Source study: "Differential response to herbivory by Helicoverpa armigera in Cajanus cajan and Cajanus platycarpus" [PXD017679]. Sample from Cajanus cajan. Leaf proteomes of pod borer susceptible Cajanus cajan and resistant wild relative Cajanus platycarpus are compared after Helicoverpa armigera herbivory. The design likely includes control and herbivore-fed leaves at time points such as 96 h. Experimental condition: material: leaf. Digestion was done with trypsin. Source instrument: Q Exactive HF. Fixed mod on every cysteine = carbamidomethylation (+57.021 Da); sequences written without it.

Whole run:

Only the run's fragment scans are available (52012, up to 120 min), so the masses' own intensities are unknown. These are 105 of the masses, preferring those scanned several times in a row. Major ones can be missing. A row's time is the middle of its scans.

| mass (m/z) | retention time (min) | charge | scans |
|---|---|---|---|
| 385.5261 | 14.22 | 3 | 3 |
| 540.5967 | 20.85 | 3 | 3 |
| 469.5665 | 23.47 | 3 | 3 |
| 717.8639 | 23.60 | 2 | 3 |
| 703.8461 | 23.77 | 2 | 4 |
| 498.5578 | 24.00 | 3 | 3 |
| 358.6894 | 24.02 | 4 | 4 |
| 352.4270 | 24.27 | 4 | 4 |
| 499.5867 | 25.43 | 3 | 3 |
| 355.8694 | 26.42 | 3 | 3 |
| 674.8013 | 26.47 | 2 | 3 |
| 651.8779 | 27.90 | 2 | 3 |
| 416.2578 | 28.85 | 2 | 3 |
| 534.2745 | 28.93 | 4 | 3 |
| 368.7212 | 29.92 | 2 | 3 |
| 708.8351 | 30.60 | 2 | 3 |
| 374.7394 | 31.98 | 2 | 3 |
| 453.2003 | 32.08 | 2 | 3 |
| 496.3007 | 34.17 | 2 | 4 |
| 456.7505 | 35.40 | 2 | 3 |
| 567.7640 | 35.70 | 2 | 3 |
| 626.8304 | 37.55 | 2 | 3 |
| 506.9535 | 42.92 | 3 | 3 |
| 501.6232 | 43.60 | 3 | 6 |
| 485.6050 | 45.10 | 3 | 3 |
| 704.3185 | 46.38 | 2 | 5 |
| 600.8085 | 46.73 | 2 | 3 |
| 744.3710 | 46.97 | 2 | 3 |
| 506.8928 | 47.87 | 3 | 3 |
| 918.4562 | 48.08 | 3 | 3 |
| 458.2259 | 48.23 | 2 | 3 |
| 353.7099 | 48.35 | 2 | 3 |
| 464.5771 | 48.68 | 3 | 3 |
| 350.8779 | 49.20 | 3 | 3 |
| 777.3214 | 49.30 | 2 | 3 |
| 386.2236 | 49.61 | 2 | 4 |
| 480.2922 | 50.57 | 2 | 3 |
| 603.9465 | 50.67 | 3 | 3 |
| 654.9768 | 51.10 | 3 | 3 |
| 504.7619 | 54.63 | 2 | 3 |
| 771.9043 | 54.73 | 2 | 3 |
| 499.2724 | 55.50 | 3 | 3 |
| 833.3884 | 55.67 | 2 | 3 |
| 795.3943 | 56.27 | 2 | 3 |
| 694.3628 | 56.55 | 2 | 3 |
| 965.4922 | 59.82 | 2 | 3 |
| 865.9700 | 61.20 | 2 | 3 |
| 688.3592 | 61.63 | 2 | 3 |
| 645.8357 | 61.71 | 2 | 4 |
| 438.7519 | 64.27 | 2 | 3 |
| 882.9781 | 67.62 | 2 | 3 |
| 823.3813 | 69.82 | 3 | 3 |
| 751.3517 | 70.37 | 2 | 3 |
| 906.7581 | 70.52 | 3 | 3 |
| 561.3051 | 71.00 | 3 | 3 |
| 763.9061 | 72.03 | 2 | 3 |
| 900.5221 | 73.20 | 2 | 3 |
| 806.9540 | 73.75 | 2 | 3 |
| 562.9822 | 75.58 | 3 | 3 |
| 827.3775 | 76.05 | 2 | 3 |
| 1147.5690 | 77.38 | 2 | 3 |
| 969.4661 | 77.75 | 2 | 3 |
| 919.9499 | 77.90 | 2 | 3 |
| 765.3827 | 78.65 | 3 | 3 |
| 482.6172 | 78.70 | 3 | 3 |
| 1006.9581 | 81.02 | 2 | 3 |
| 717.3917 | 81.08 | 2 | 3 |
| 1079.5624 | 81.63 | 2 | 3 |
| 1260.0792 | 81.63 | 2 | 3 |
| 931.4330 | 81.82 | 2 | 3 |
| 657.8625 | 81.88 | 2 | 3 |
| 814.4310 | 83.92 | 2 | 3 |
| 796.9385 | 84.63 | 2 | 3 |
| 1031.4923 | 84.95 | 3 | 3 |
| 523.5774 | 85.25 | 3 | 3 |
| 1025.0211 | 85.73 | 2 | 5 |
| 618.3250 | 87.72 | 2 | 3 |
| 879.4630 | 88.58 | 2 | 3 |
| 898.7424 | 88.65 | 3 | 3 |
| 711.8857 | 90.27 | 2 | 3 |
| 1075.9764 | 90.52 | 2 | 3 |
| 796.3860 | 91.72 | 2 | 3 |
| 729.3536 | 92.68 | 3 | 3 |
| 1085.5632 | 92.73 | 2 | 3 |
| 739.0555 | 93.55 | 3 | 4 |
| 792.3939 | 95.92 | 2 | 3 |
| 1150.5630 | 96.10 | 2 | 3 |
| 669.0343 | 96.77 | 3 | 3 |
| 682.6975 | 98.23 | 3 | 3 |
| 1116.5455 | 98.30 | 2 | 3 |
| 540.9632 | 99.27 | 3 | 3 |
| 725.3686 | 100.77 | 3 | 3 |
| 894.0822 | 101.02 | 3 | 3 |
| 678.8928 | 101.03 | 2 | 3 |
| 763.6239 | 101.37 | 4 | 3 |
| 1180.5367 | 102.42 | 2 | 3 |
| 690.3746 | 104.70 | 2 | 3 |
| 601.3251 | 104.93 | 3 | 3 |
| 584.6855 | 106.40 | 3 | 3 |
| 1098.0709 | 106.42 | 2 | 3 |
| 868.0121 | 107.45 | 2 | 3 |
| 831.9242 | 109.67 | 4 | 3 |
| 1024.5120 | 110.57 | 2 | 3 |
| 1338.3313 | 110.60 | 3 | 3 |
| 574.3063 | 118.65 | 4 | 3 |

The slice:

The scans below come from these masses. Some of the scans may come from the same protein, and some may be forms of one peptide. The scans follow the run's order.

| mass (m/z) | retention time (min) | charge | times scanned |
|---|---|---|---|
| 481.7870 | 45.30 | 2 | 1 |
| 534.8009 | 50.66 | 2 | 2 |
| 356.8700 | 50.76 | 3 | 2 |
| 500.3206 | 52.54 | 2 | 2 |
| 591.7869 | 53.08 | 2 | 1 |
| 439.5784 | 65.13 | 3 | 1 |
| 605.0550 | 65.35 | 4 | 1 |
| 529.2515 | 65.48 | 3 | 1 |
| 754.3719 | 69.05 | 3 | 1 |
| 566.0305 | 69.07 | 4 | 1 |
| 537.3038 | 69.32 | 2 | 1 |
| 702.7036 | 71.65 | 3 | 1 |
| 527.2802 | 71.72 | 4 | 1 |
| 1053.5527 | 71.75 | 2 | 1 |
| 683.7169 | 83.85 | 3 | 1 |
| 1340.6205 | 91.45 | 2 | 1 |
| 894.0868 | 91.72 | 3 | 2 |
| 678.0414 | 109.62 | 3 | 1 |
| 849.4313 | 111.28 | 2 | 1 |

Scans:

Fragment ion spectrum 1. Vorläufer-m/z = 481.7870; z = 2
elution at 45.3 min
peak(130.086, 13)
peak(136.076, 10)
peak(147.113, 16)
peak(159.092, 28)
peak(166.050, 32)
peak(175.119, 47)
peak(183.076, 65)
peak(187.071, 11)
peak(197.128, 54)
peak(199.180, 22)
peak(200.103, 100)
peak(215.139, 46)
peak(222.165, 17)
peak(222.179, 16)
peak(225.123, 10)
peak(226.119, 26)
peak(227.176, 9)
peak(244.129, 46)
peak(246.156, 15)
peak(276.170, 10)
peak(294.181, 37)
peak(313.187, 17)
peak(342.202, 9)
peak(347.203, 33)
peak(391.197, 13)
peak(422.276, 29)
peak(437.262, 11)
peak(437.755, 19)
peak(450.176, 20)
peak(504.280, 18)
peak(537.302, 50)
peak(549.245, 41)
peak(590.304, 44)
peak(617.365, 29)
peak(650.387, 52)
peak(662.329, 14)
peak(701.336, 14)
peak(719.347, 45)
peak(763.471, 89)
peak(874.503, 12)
Best hit: AQLIDKFK
Match confidence: near certain, 99%
Other candidates: none found
Annotated peaks:
y1-NH3+	130.086
y1+	147.113
b2-NH3+	183.076
internal LI-CO	199.180
b2+	200.103
internal LI	227.176
internal DK	244.129
y2-H2O+	276.170
y2+	294.181
b3+	313.187
internal LID	342.202
internal DKF	391.197
y3+	422.276
y7-H2O++	437.262
y7-NH3++	437.755
internal IDKF	504.280
y4+	537.302
y5+	650.387
y6+	763.471
y7-NH3+	874.503

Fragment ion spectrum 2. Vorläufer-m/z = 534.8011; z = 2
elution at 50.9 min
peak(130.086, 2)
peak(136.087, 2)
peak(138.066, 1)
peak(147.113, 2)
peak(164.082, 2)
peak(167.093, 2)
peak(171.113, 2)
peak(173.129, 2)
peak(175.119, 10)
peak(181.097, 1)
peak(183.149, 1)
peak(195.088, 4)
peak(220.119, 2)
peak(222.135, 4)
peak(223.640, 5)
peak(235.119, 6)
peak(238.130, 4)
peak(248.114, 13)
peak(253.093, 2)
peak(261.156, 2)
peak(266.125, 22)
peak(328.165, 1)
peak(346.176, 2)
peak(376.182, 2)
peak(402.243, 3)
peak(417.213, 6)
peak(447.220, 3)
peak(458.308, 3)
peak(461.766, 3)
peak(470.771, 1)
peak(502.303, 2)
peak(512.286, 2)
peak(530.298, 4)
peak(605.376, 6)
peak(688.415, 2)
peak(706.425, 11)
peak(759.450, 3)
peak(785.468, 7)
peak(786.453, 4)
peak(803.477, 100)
Best hit: AGHPTFALVR
Match confidence: near certain, 99%
Other candidates: none found
Annotated peaks:
internal GH-CO	167.093
y1+	175.119
internal GH	195.088
internal HP	235.119
a3+	238.130
b3-H2O+	248.114
b3+	266.125
internal PTF-H2O	328.165
internal PTF	346.176
y7++	402.243
internal PTFA	417.213
y4+	458.308
y8-H2O++	461.766
y8++	470.771
internal PTFAL	530.298
y5+	605.376
y6-H2O+	688.415
y6+	706.425
y7-H2O+	785.468
y7-NH3+	786.453
y7+	803.477

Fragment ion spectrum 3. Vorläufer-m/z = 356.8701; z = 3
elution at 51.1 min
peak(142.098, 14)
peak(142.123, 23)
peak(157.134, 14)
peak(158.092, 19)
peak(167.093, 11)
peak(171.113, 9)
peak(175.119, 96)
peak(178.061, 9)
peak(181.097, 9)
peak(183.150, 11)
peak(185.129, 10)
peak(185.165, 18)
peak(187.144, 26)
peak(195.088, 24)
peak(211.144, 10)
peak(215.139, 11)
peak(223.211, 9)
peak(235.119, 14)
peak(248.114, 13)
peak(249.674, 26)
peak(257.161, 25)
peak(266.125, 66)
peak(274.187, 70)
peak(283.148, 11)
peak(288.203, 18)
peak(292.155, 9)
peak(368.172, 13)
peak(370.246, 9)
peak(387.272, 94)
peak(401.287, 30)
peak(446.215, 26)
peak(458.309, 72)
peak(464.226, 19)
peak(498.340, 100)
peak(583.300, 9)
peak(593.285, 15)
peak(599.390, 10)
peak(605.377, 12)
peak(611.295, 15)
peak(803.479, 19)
Same neutral mass as scan 2, at another charge and at about the same time. Shared peaks include that scan's b3+, y1+, y4+, y5+ and y7+.
Best hit: AGHPTFALVR
Match confidence: near certain, 99%
Other candidates: none found
Annotated peaks:
internal AL-CO	157.134
y1-NH3+	158.092
internal GH-CO	167.093
y1+	175.119
internal AL	185.129
internal GH	195.088
internal HP	235.119
b3-H2O+	248.114
y2-NH3+	257.161
b3+	266.125
y2+	274.187
y3-NH3+	370.246
y3+	387.272
b5-H2O+	446.215
y4+	458.309
b5+	464.226
a6+	583.300
b6-H2O+	593.285
y5+	605.377
b6+	611.295
y7+	803.479

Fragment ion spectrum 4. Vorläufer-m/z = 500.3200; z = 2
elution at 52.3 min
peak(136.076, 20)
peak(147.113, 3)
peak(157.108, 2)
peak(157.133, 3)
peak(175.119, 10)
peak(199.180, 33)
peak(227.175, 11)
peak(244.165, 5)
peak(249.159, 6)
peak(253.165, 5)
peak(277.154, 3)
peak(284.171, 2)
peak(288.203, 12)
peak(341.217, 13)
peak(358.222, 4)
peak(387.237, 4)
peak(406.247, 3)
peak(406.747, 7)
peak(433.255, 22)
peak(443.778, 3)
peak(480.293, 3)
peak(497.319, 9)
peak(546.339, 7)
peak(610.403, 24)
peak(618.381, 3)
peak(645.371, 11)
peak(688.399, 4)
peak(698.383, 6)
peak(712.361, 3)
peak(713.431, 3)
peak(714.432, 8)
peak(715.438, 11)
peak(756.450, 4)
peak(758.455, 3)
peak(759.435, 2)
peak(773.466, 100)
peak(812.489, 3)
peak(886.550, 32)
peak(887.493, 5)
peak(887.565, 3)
Best hit: ILYLRPPK
Match confidence: near certain, 99%
Other candidates: none found
Annotated peaks:
immonium Y	136.076
y1+	147.113
a2+	199.180
b2+	227.175
y2+	244.165
internal LY-CO	249.159
internal LY	277.154
y3+	341.217
y6++	387.237
internal YLR	433.255
y7++	443.778
y4-NH3+	480.293
y4+	497.319
internal LYLR	546.339
y5+	610.403
y6+	773.466
y7+	886.550

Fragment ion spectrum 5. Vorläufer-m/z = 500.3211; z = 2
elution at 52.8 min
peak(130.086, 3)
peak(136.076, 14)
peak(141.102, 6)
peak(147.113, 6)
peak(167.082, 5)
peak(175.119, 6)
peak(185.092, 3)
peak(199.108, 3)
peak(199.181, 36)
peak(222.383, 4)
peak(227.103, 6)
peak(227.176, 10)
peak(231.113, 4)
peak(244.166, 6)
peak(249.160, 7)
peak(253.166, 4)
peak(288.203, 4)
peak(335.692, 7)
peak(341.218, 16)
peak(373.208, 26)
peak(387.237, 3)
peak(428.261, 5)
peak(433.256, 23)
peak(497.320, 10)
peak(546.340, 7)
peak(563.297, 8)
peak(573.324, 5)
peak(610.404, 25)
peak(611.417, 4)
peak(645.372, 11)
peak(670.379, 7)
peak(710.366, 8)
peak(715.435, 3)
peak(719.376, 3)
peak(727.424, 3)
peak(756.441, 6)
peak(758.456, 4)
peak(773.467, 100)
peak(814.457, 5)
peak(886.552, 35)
The same precursor as scan 4. The peaks in common include that scan's y1+, y2+, y3+, y4+, y5+, y6+, y6++ and y7+.
Best hit: ILYLRPPK
Match confidence: near certain, 99%
Other candidates: none found
Annotated peaks:
y1-NH3+	130.086
immonium Y	136.076
y1+	147.113
a2+	199.181
b2+	227.176
y2+	244.166
y3+	341.218
y6++	387.237
internal YLR	433.256
y4+	497.320
internal LYLR	546.340
y5+	610.404
y6-NH3+	756.441
y6+	773.467
y7+	886.552

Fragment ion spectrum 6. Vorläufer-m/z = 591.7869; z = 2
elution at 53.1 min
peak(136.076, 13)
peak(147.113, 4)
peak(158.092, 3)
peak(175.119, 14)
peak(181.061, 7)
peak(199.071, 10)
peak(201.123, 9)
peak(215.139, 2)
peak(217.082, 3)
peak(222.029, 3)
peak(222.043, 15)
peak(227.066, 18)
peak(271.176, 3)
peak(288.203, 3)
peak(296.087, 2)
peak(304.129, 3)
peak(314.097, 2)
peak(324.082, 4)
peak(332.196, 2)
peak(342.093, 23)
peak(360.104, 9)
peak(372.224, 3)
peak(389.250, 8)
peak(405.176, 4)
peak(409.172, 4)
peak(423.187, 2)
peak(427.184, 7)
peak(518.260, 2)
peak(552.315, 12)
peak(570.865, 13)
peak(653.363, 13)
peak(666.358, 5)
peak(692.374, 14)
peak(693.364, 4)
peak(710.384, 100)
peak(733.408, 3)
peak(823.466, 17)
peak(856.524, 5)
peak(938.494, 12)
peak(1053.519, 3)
Best hit: EDDIGTYTIR
Match confidence: near certain, 99%
Other candidates: none found
Annotated peaks:
immonium Y	136.076
y1-NH3+	158.092
y1+	175.119
internal TI	215.139
a2+	217.082
b2-H2O+	227.066
y2-NH3+	271.176
y2+	288.203
b3-H2O+	342.093
b3+	360.104
y3-NH3+	372.224
y3+	389.250
internal GTYT	423.187
y9-H2O++	518.260
y4+	552.315
y5+	653.363
y6-H2O+	692.374
y6+	710.384
y7+	823.466
y8+	938.494
y9+	1053.519

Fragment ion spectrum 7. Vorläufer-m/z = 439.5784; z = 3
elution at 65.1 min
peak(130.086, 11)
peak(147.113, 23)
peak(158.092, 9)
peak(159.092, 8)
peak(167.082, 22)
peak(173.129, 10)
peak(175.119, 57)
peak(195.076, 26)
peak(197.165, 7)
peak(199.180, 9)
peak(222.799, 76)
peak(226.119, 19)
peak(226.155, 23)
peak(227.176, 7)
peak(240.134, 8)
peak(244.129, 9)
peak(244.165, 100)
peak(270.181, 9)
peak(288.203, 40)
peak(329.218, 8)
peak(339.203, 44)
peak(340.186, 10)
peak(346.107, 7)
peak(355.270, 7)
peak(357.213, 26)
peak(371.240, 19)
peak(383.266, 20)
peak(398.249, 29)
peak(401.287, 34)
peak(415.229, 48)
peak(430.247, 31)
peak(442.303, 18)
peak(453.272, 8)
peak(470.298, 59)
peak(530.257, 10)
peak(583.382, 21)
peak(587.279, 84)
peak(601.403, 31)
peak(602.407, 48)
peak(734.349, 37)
Best hit: DKLIIFGDGNPK
Match confidence: near certain, 99%
Other candidates: none found
Annotated peaks:
y1-NH3+	130.086
y1+	147.113
internal LI-CO	199.180
b2-H2O+	226.119
y2-H2O+	226.155
internal LI	227.176
b2+	244.129
y2+	244.165
a3+	329.218
b3-H2O+	339.203
b3-NH3+	340.186
internal KLI	355.270
b3+	357.213
y4+	415.229
a4+	442.303
b4-NH3+	453.272
b4+	470.298
y5+	530.257
b5+	583.382
y6+	587.279
y7+	734.349

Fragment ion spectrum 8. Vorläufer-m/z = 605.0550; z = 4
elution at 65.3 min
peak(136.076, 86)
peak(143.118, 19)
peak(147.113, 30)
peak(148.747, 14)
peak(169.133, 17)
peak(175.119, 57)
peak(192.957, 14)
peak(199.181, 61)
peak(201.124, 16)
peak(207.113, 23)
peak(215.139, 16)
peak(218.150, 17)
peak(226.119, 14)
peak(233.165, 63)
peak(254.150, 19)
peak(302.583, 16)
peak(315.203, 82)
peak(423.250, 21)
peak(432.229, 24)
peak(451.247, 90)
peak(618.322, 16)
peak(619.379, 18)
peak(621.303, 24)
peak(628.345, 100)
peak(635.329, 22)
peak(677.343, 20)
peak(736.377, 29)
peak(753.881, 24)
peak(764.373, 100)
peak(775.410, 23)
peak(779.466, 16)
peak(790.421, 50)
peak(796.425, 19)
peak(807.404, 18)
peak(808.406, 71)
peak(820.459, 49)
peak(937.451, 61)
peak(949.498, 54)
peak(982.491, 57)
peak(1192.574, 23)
Best hit: RFFPSEFGNDVDRVHAVEPAK
Match confidence: very likely, 90%
Other candidates: none found
Annotated peaks:
y1+	147.113
y2-NH3+	201.124
y2+	218.150
y3+	315.203
a3+	423.250
b3+	451.247
b5+	635.329
a6+	736.377
y14++	753.881
b6+	764.373

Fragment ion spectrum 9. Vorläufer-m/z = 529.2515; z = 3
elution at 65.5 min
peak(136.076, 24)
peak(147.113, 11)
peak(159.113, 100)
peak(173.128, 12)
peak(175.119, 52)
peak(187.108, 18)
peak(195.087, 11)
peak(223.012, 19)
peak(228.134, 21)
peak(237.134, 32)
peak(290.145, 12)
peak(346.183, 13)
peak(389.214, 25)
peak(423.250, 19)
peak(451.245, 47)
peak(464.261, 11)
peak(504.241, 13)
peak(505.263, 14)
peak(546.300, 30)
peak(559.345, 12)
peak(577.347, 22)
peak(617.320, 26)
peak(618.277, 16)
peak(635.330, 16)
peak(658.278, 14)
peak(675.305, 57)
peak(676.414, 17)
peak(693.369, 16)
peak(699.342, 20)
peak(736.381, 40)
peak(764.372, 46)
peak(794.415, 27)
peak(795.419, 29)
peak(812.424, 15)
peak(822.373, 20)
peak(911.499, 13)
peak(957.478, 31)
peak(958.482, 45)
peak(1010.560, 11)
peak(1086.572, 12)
Relative to scan 8, this peptide measures about 831.46 Da lighter. Shared peaks include scan 8's b3+, b5+ and b6+.
Best hit: RFFPSEFGNDVDR
Match confidence: near certain, 99%
Other candidates: none found
Annotated peaks:
y1+	175.119
y2+	290.145
y3+	389.214
a3+	423.250
b3+	451.245
y4+	504.241
b5-H2O+	617.320
b5+	635.330
y6-NH3+	658.278
y6+	675.305
a6+	736.381
b6+	764.372
y7+	822.373

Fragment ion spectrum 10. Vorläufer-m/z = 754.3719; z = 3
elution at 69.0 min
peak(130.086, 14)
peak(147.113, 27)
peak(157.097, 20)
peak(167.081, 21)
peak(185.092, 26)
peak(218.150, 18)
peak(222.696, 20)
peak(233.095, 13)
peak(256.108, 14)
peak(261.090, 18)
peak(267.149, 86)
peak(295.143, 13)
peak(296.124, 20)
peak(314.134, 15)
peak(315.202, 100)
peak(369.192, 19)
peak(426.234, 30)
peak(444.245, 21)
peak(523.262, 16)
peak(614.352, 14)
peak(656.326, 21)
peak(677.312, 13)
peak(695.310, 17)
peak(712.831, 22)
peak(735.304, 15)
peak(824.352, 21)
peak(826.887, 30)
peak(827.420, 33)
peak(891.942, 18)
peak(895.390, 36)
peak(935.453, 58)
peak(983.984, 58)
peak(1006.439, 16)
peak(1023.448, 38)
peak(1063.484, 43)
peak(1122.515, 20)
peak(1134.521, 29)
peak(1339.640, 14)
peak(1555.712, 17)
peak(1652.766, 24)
Relative to scan 8, the neutral mass is about 156.10 Da lighter. Recurring here: scan 8's y1+, y2+ and y3+. Shifted by that mass: scan 8's b3+ to 295.143 (b2+ here).
Best hit: FFPSEFGNDVDRVHAVEPAK
Match confidence: very likely, 90%
Other candidates: none found
Annotated peaks:
y1-NH3+	130.086
y1+	147.113
internal PS-CO	157.097
internal PS-H2O	167.081
internal PS	185.092
y2+	218.150
a2+	267.149
b2+	295.143
internal PSE-H2O	296.124
internal PSE	314.134
y3+	315.202
y4-H2O+	426.234
y4+	444.245
y6+	614.352
y18+++	656.326
y15++	827.420
y16++	891.942
y17++	935.453
y18++	983.984

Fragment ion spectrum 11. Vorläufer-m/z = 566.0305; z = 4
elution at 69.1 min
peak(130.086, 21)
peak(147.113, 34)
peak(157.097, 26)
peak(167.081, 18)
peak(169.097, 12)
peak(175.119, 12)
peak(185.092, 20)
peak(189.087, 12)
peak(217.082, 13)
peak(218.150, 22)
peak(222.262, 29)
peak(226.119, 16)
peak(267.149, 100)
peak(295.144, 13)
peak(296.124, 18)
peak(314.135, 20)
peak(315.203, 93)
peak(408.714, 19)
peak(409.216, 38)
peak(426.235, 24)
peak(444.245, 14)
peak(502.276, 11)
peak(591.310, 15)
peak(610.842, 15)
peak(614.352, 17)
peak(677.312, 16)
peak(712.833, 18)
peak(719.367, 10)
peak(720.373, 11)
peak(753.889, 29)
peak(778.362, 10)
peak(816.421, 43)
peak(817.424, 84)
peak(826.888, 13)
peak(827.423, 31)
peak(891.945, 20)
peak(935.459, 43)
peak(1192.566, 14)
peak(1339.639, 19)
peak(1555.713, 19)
Same neutral mass as scan 10, in a different charge state and at about the same time. The peaks in common include scan 10's y1+, y2+, y3+, y4+, y6+, y15++, y16++ and y17++.
Best hit: FFPSEFGNDVDRVHAVEPAK
Match confidence: near certain, 99%
Other candidates: none found
Annotated peaks:
y1-NH3+	130.086
y1+	147.113
internal PS-CO	157.097
internal PS-H2O	167.081
internal PA	169.097
internal PS	185.092
internal SE-CO	189.087
internal SE	217.082
y2+	218.150
a2+	267.149
b2+	295.144
internal PSE-H2O	296.124
internal PSE	314.135
y3+	315.203
y4-H2O+	426.235
y4+	444.245
y11++	610.842
y6+	614.352
y14++	753.889
y15++	827.423
y16++	891.945
y17++	935.459

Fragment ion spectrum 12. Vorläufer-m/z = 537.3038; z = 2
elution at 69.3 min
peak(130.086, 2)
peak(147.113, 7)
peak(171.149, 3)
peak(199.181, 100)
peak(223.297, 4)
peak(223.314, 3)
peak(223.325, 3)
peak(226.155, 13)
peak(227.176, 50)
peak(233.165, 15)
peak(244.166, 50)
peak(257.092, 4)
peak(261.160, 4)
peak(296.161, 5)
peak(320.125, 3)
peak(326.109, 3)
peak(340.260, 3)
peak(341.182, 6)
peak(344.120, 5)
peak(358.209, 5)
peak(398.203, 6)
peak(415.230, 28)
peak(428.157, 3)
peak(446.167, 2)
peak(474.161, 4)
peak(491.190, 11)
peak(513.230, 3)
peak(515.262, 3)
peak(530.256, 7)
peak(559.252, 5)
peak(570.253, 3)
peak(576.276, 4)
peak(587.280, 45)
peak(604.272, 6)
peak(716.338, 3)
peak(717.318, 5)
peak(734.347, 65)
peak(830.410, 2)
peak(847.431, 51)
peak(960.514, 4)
Relative to scan 7, the neutral mass is about 243.12 Da lighter. Shared peaks include scan 7's y1+, y2+, y4+, y5+, y6+ and y7+. Moved by the same mass: that scan's b4+ to 227.176 (b2+ here), b5+ to 340.260 (b3+ here).
Best hit: LIIFGDGNPK
Match confidence: near certain, 99%
Other candidates: none found
Annotated peaks:
y1-NH3+	130.086
y1+	147.113
a2+	199.181
y2-H2O+	226.155
b2+	227.176
internal IF-CO	233.165
y2+	244.166
internal IF	261.160
internal FGD	320.125
b3+	340.260
y3-NH3+	341.182
internal GDGN	344.120
y3+	358.209
y4-NH3+	398.203
y4+	415.230
y5-NH3+	513.230
y5+	530.256
y6-NH3+	570.253
y6+	587.280
y7-H2O+	716.338
y7-NH3+	717.318
y7+	734.347
y8-NH3+	830.410
y8+	847.431
y9+	960.514

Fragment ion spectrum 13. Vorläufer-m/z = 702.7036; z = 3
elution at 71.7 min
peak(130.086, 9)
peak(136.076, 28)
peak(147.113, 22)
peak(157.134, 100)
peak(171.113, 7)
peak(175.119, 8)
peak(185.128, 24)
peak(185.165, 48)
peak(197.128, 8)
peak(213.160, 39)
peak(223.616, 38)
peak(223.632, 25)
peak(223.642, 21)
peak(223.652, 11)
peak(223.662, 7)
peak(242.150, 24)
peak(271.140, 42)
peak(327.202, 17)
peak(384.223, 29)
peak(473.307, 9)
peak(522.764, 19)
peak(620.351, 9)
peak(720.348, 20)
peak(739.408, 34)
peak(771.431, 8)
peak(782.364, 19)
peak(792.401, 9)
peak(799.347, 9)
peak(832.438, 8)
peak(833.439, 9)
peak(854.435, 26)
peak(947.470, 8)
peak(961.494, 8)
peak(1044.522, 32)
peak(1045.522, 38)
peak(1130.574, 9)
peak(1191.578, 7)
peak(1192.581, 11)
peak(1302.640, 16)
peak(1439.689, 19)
Best hit: ALGVNLVHGDLYDHENLVK
Match confidence: near certain, 99%
Other candidates: none found
Annotated peaks:
y1-NH3+	130.086
immonium Y	136.076
y1+	147.113
a2+	157.134
internal LG	171.113
b2+	185.128
internal LV-CO	185.165
internal LV	213.160
b3+	242.150
internal GVN	271.140
internal VNL	327.202
internal LGVN	384.223
y4+	473.307
y12++	720.348
y6+	739.408
y7+	854.435
y17++	961.494
y9+	1130.574
y11+	1302.640
y12+	1439.689

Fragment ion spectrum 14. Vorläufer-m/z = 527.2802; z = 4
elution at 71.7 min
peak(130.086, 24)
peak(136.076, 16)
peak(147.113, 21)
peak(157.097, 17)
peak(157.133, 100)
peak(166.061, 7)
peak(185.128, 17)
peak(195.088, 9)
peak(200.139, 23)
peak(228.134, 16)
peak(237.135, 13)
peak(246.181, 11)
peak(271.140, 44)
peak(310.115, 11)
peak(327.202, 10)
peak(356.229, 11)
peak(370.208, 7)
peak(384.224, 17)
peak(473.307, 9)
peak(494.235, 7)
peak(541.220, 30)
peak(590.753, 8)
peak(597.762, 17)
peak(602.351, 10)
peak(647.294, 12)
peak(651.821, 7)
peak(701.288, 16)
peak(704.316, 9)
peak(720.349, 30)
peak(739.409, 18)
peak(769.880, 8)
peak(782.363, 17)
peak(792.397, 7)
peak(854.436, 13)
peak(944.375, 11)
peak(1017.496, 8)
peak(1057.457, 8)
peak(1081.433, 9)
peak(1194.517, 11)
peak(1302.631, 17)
Same neutral mass as scan 13, at another charge and at about the same time. Shared peaks include that scan's b2+, y1+, y4+, y6+, y7+, y11+ and y12++.
Best hit: ALGVNLVHGDLYDHENLVK
Match confidence: near certain, 99%
Other candidates: none found
Annotated peaks:
y1-NH3+	130.086
immonium Y	136.076
y1+	147.113
internal GV	157.097
a2+	157.133
b2+	185.128
internal HG	195.088
internal NL-CO	200.139
internal NL	228.134
internal VH	237.135
y2+	246.181
internal GVN	271.140
internal HGD	310.115
internal VNL	327.202
y6++	370.208
internal LGVN	384.224
y4+	473.307
internal HENL	494.235
y5+	602.351
y11++	651.821
y12++	720.349
y6+	739.409
y13++	769.880
y7+	854.436
y8+	1017.496
y11+	1302.631

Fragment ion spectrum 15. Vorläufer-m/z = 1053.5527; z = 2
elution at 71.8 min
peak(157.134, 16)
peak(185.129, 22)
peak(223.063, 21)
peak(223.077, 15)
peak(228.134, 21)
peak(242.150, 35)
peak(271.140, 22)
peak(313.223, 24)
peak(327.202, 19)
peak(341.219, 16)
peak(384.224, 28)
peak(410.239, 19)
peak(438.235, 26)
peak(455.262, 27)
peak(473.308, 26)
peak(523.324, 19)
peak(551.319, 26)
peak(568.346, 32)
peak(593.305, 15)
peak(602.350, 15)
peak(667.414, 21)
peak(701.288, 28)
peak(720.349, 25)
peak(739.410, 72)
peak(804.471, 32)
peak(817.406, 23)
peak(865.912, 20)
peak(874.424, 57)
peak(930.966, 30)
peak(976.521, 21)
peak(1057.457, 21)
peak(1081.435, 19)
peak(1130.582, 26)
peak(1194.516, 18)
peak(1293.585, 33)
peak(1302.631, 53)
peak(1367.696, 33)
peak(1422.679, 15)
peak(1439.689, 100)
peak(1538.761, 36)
The same neutral mass as scan 14, in a different charge state and at about the same time. Recurring here: scan 14's b2+, y4+, y5+, y6+, y11+ and y12++.
Best hit: ALGVNLVHGDLYDHENLVK
Match confidence: near certain, 99%
Other candidates: none found
Annotated peaks:
a2+	157.134
b2+	185.129
internal NL	228.134
b3+	242.150
internal GVN	271.140
a4+	313.223
internal VNL	327.202
b4+	341.219
internal LGVN	384.224
b5-NH3+	438.235
b5+	455.262
y4+	473.308
b6-NH3+	551.319
b6+	568.346
y5+	602.350
b7+	667.414
y12++	720.349
y6+	739.410
b8+	804.471
b15++	817.406
b16-NH3++	865.912
b16++	874.424
b17++	930.966
b10+	976.521
y9+	1130.582
y11+	1302.631
b13+	1367.696
y12+	1439.689
y13+	1538.761

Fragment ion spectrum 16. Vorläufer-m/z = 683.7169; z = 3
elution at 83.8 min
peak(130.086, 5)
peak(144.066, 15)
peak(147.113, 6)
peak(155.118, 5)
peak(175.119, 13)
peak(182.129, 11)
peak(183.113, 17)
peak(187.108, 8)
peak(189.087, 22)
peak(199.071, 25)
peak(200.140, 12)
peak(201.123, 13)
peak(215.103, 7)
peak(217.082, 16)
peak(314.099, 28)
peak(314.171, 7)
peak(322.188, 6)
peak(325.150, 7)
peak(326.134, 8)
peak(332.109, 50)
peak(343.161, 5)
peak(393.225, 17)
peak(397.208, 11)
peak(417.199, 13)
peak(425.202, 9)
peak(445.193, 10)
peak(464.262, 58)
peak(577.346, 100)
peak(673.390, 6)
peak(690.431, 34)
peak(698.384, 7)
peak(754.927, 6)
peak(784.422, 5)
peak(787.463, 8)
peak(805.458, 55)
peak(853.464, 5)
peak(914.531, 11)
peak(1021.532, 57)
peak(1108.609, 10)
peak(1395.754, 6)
Best hit: QVDVVISTVGHLQLADQVK
Match confidence: very likely, 90%
Other candidates: none found
Annotated peaks:
y1-NH3+	130.086
y1+	147.113
a2+	200.140
b3-H2O+	325.150
b3-NH3+	326.134
b3+	343.161
b4-NH3+	425.202
y6+	673.390
y13++	698.384
y14++	754.927
y7-NH3+	784.422
y8+	914.531
y10+	1108.609
y13+	1395.754

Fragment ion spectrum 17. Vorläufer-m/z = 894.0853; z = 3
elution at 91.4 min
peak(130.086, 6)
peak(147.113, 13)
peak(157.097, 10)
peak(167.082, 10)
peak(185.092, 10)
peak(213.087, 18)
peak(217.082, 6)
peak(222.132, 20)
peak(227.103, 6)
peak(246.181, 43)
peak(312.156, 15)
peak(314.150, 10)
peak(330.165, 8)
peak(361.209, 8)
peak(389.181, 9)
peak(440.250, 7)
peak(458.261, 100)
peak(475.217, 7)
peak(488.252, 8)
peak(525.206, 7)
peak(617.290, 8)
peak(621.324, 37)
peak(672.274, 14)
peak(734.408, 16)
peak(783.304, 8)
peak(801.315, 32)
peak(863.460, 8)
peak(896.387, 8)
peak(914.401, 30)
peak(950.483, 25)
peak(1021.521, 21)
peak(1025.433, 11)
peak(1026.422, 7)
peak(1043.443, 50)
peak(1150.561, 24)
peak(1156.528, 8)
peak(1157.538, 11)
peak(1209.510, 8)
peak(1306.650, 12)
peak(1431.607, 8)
Best hit: GDHTNFEIEPSFGVEASELYPDVK
Match confidence: near certain, 99%
Other candidates: none found
Annotated peaks:
y1-NH3+	130.086
y1+	147.113
internal GV	157.097
internal PS-H2O	167.082
internal PS	185.092
internal PD	213.087
internal SE	217.082
internal EP	227.103
y2+	246.181
internal PDV	312.156
internal SEL	330.165
y3+	361.209
internal PSFG	389.181
y4-H2O+	440.250
y4+	458.261
internal YPDV	475.217
internal PSFGV	488.252
b5+	525.206
internal PSFGVE	617.290
y5+	621.324
b6+	672.274
y6+	734.408
b7-H2O+	783.304
b7+	801.315
b8-H2O+	896.387
b8+	914.401
y8+	950.483
y9+	1021.521
b9-H2O+	1025.433
b9-NH3+	1026.422
b9+	1043.443
y10+	1150.561
b11-H2O+	1209.510
y12+	1306.650
b13+	1431.607

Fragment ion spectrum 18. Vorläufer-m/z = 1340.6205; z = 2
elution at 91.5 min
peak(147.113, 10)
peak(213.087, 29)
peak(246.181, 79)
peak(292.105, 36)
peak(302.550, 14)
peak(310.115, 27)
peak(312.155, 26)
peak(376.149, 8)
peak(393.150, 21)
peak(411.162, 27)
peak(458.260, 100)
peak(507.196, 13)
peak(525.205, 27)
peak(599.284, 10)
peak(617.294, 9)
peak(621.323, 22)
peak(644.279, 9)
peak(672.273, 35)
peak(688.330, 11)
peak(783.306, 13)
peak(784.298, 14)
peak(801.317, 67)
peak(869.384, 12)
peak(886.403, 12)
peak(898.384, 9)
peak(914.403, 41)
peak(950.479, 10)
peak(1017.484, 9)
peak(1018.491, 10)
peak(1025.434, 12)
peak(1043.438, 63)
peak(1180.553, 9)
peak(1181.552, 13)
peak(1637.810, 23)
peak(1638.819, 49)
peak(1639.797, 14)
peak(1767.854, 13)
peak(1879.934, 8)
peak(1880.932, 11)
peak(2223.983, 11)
The same neutral mass as scan 17, in a different charge state and at about the same time. Recurring here: scan 17's b7+, b8+, b9+, y1+, y2+, y4+, y5+ and y8+.
Best hit: GDHTNFEIEPSFGVEASELYPDVK
Match confidence: near certain, 99%
Other candidates: none found
Annotated peaks:
y1+	147.113
internal PD	213.087
y2+	246.181
b3-H2O+	292.105
b3+	310.115
internal PDV	312.155
internal YPD	376.149
b4-H2O+	393.150
b4+	411.162
y4+	458.260
b5-H2O+	507.196
b5+	525.205
internal PSFGVE	617.294
y5+	621.323
a6+	644.279
b6+	672.273
b7-H2O+	783.306
b7+	801.317
a8+	886.403
b8+	914.403
y8+	950.479
b9-H2O+	1025.434
b9+	1043.438
y15+	1637.810
y17+	1879.934
y17+ M+1	1880.932

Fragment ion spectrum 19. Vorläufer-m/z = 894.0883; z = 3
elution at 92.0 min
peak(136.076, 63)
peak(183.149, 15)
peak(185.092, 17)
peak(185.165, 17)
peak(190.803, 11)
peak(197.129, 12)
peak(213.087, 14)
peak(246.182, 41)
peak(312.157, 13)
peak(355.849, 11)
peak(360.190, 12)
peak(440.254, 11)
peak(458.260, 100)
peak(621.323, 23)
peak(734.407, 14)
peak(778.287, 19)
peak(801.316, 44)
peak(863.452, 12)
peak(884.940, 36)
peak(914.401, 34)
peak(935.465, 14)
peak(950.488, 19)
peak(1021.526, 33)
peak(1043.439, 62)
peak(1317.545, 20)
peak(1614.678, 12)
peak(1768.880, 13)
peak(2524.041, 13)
Same precursor as scan 17. Recurring here: scan 17's b8+, b9+, y2+, y4+, y5+, y6+, y8+ and y9+.
Best hit: GDHTNFEIEPSFGVEASELYPDVK
Match confidence: very likely, 90%
Other candidates: none found
Annotated peaks:
immonium Y	136.076
internal PS	185.092
internal PD	213.087
y2+	246.182
internal PDV	312.157
y4-H2O+	440.254
y4+	458.260
y5+	621.323
y6+	734.407
b7+	801.316
y7+	863.452
b8+	914.401
y8+	950.488
y9+	1021.526
b9+	1043.439

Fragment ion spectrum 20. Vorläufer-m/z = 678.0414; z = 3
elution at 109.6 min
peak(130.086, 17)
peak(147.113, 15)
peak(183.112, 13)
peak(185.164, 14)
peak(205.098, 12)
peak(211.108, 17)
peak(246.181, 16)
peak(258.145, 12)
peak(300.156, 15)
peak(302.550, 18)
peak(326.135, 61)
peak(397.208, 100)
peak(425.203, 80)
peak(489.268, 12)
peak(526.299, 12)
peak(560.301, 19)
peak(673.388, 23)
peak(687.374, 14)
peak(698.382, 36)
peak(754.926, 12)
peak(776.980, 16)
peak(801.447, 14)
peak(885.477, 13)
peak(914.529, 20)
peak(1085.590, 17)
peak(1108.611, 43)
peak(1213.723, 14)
Against scan 16, the neutral mass is about 17.03 Da lighter. The peaks in common include that scan's y1+, y6+, y8+, y10+, y13++ and y14++. Shifted by that mass: scan 16's b3+ to 326.135.
Best hit: (-17.03)-QVDVVISTVGHLQLADQVK
Match confidence: near certain, 99%
Other candidates: none found
Annotated peaks:
y1-NH3+	130.086
y1+	147.113
a2+	183.112
b2+	211.108
y2+	246.181
internal TVG	258.145
internal LAD	300.156
b3+	326.135
a4+	397.208
b4+	425.203
y4+	489.268
y9++	526.299
y5+	560.301
y6+	673.388
y13++	698.382
y14++	754.926
y7+	801.447
y8+	914.529
y10+	1108.611

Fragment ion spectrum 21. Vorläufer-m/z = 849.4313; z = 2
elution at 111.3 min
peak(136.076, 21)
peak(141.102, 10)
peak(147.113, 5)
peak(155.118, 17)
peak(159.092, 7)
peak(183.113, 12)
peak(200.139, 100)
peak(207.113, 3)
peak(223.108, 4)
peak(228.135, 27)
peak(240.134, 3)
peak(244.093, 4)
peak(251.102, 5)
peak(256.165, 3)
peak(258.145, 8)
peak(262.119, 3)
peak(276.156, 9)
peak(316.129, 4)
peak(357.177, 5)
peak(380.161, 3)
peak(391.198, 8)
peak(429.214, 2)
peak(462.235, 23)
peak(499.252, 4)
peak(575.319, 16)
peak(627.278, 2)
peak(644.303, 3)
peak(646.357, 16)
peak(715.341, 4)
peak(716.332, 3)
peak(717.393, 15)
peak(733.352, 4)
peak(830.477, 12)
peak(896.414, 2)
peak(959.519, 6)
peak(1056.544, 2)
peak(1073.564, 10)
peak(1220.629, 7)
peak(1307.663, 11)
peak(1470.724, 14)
Best hit: NIYSFNELAALWEK
Match confidence: near certain, 99%
Other candidates: none found
Annotated peaks:
immonium Y	136.076
y1+	147.113
immonium W	159.092
a2+	200.139
internal YS-CO	223.108
b2+	228.135
internal NE	244.093
internal YS	251.102
internal LAA	256.165
y2-H2O+	258.145
internal FN	262.119
y2+	276.156
internal WE	316.129
internal NEL	357.177
b3+	391.198
internal LWE	429.214
y3+	462.235
y4+	575.319
y5+	646.357
y6+	717.393
y7+	830.477
y8+	959.519
y9-NH3+	1056.544
y9+	1073.564
y10+	1220.629
y11+	1307.663
y12+	1470.724

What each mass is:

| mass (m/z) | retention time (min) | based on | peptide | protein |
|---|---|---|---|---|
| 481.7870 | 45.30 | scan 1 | AQLIDKFK | Isoflavone reductase isogeny (A0A151TC16) |
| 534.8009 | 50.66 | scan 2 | AGHPTFALVR | Isoflavone reductase isogeny (A0A151TC16) |
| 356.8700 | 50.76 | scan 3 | AGHPTFALVR | Isoflavone reductase isogeny (A0A151TC16) |
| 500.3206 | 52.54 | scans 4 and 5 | ILYLRPPK | Isoflavone reductase isogeny (A0A151TC16) |
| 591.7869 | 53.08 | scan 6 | EDDIGTYTIR | Isoflavone reductase isogeny (A0A151TC16) |
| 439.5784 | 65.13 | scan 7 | DKLIIFGDGNPK | Isoflavone reductase isogeny (A0A151TC16) |
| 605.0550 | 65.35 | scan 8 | RFFPSEFGNDVDRVHAVEPAK | Isoflavone reductase isogeny (A0A151TC16) |
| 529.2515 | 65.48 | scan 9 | RFFPSEFGNDVDR | Isoflavone reductase isogeny (A0A151TC16) |
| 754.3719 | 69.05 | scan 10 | FFPSEFGNDVDRVHAVEPAK | Isoflavone reductase isogeny (A0A151TC16) |
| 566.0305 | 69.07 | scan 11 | FFPSEFGNDVDRVHAVEPAK | Isoflavone reductase isogeny (A0A151TC16) |
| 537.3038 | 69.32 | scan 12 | LIIFGDGNPK | Isoflavone reductase isogeny (A0A151TC16) |
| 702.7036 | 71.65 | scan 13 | ALGVNLVHGDLYDHENLVK | Isoflavone reductase isogeny (A0A151TC16) |
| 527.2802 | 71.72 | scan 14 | ALGVNLVHGDLYDHENLVK | Isoflavone reductase isogeny (A0A151TC16) |
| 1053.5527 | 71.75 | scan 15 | ALGVNLVHGDLYDHENLVK | Isoflavone reductase isogeny (A0A151TC16) |
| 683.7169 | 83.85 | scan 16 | QVDVVISTVGHLQLADQVK | Isoflavone reductase isogeny (A0A151TC16) |
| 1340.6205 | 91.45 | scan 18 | GDHTNFEIEPSFGVEASELYPDVK | Isoflavone reductase isogeny (A0A151TC16) |
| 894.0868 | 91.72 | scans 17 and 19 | GDHTNFEIEPSFGVEASELYPDVK | Isoflavone reductase isogeny (A0A151TC16) |
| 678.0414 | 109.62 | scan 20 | (-17.03)-QVDVVISTVGHLQLADQVK | Isoflavone reductase isogeny (A0A151TC16) |
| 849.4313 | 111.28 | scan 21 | NIYSFNELAALWEK | Isoflavone reductase isogeny (A0A151TC16) |

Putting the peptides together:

- Scans 1, 2, 3, 4, 5, 6, 7, 8, 9, 10, 11, 12, 13, 14, 15, 16, 17, 18, 19, 20 and 21: 13 peptides of Isoflavone reductase isogeny (KK1_019201, A0A151TC16). These scans cover residues 27-36, 46-72, 76-94, 107-127, 176-187, 193-202, 213-234 and 275-298 of its 310 residues.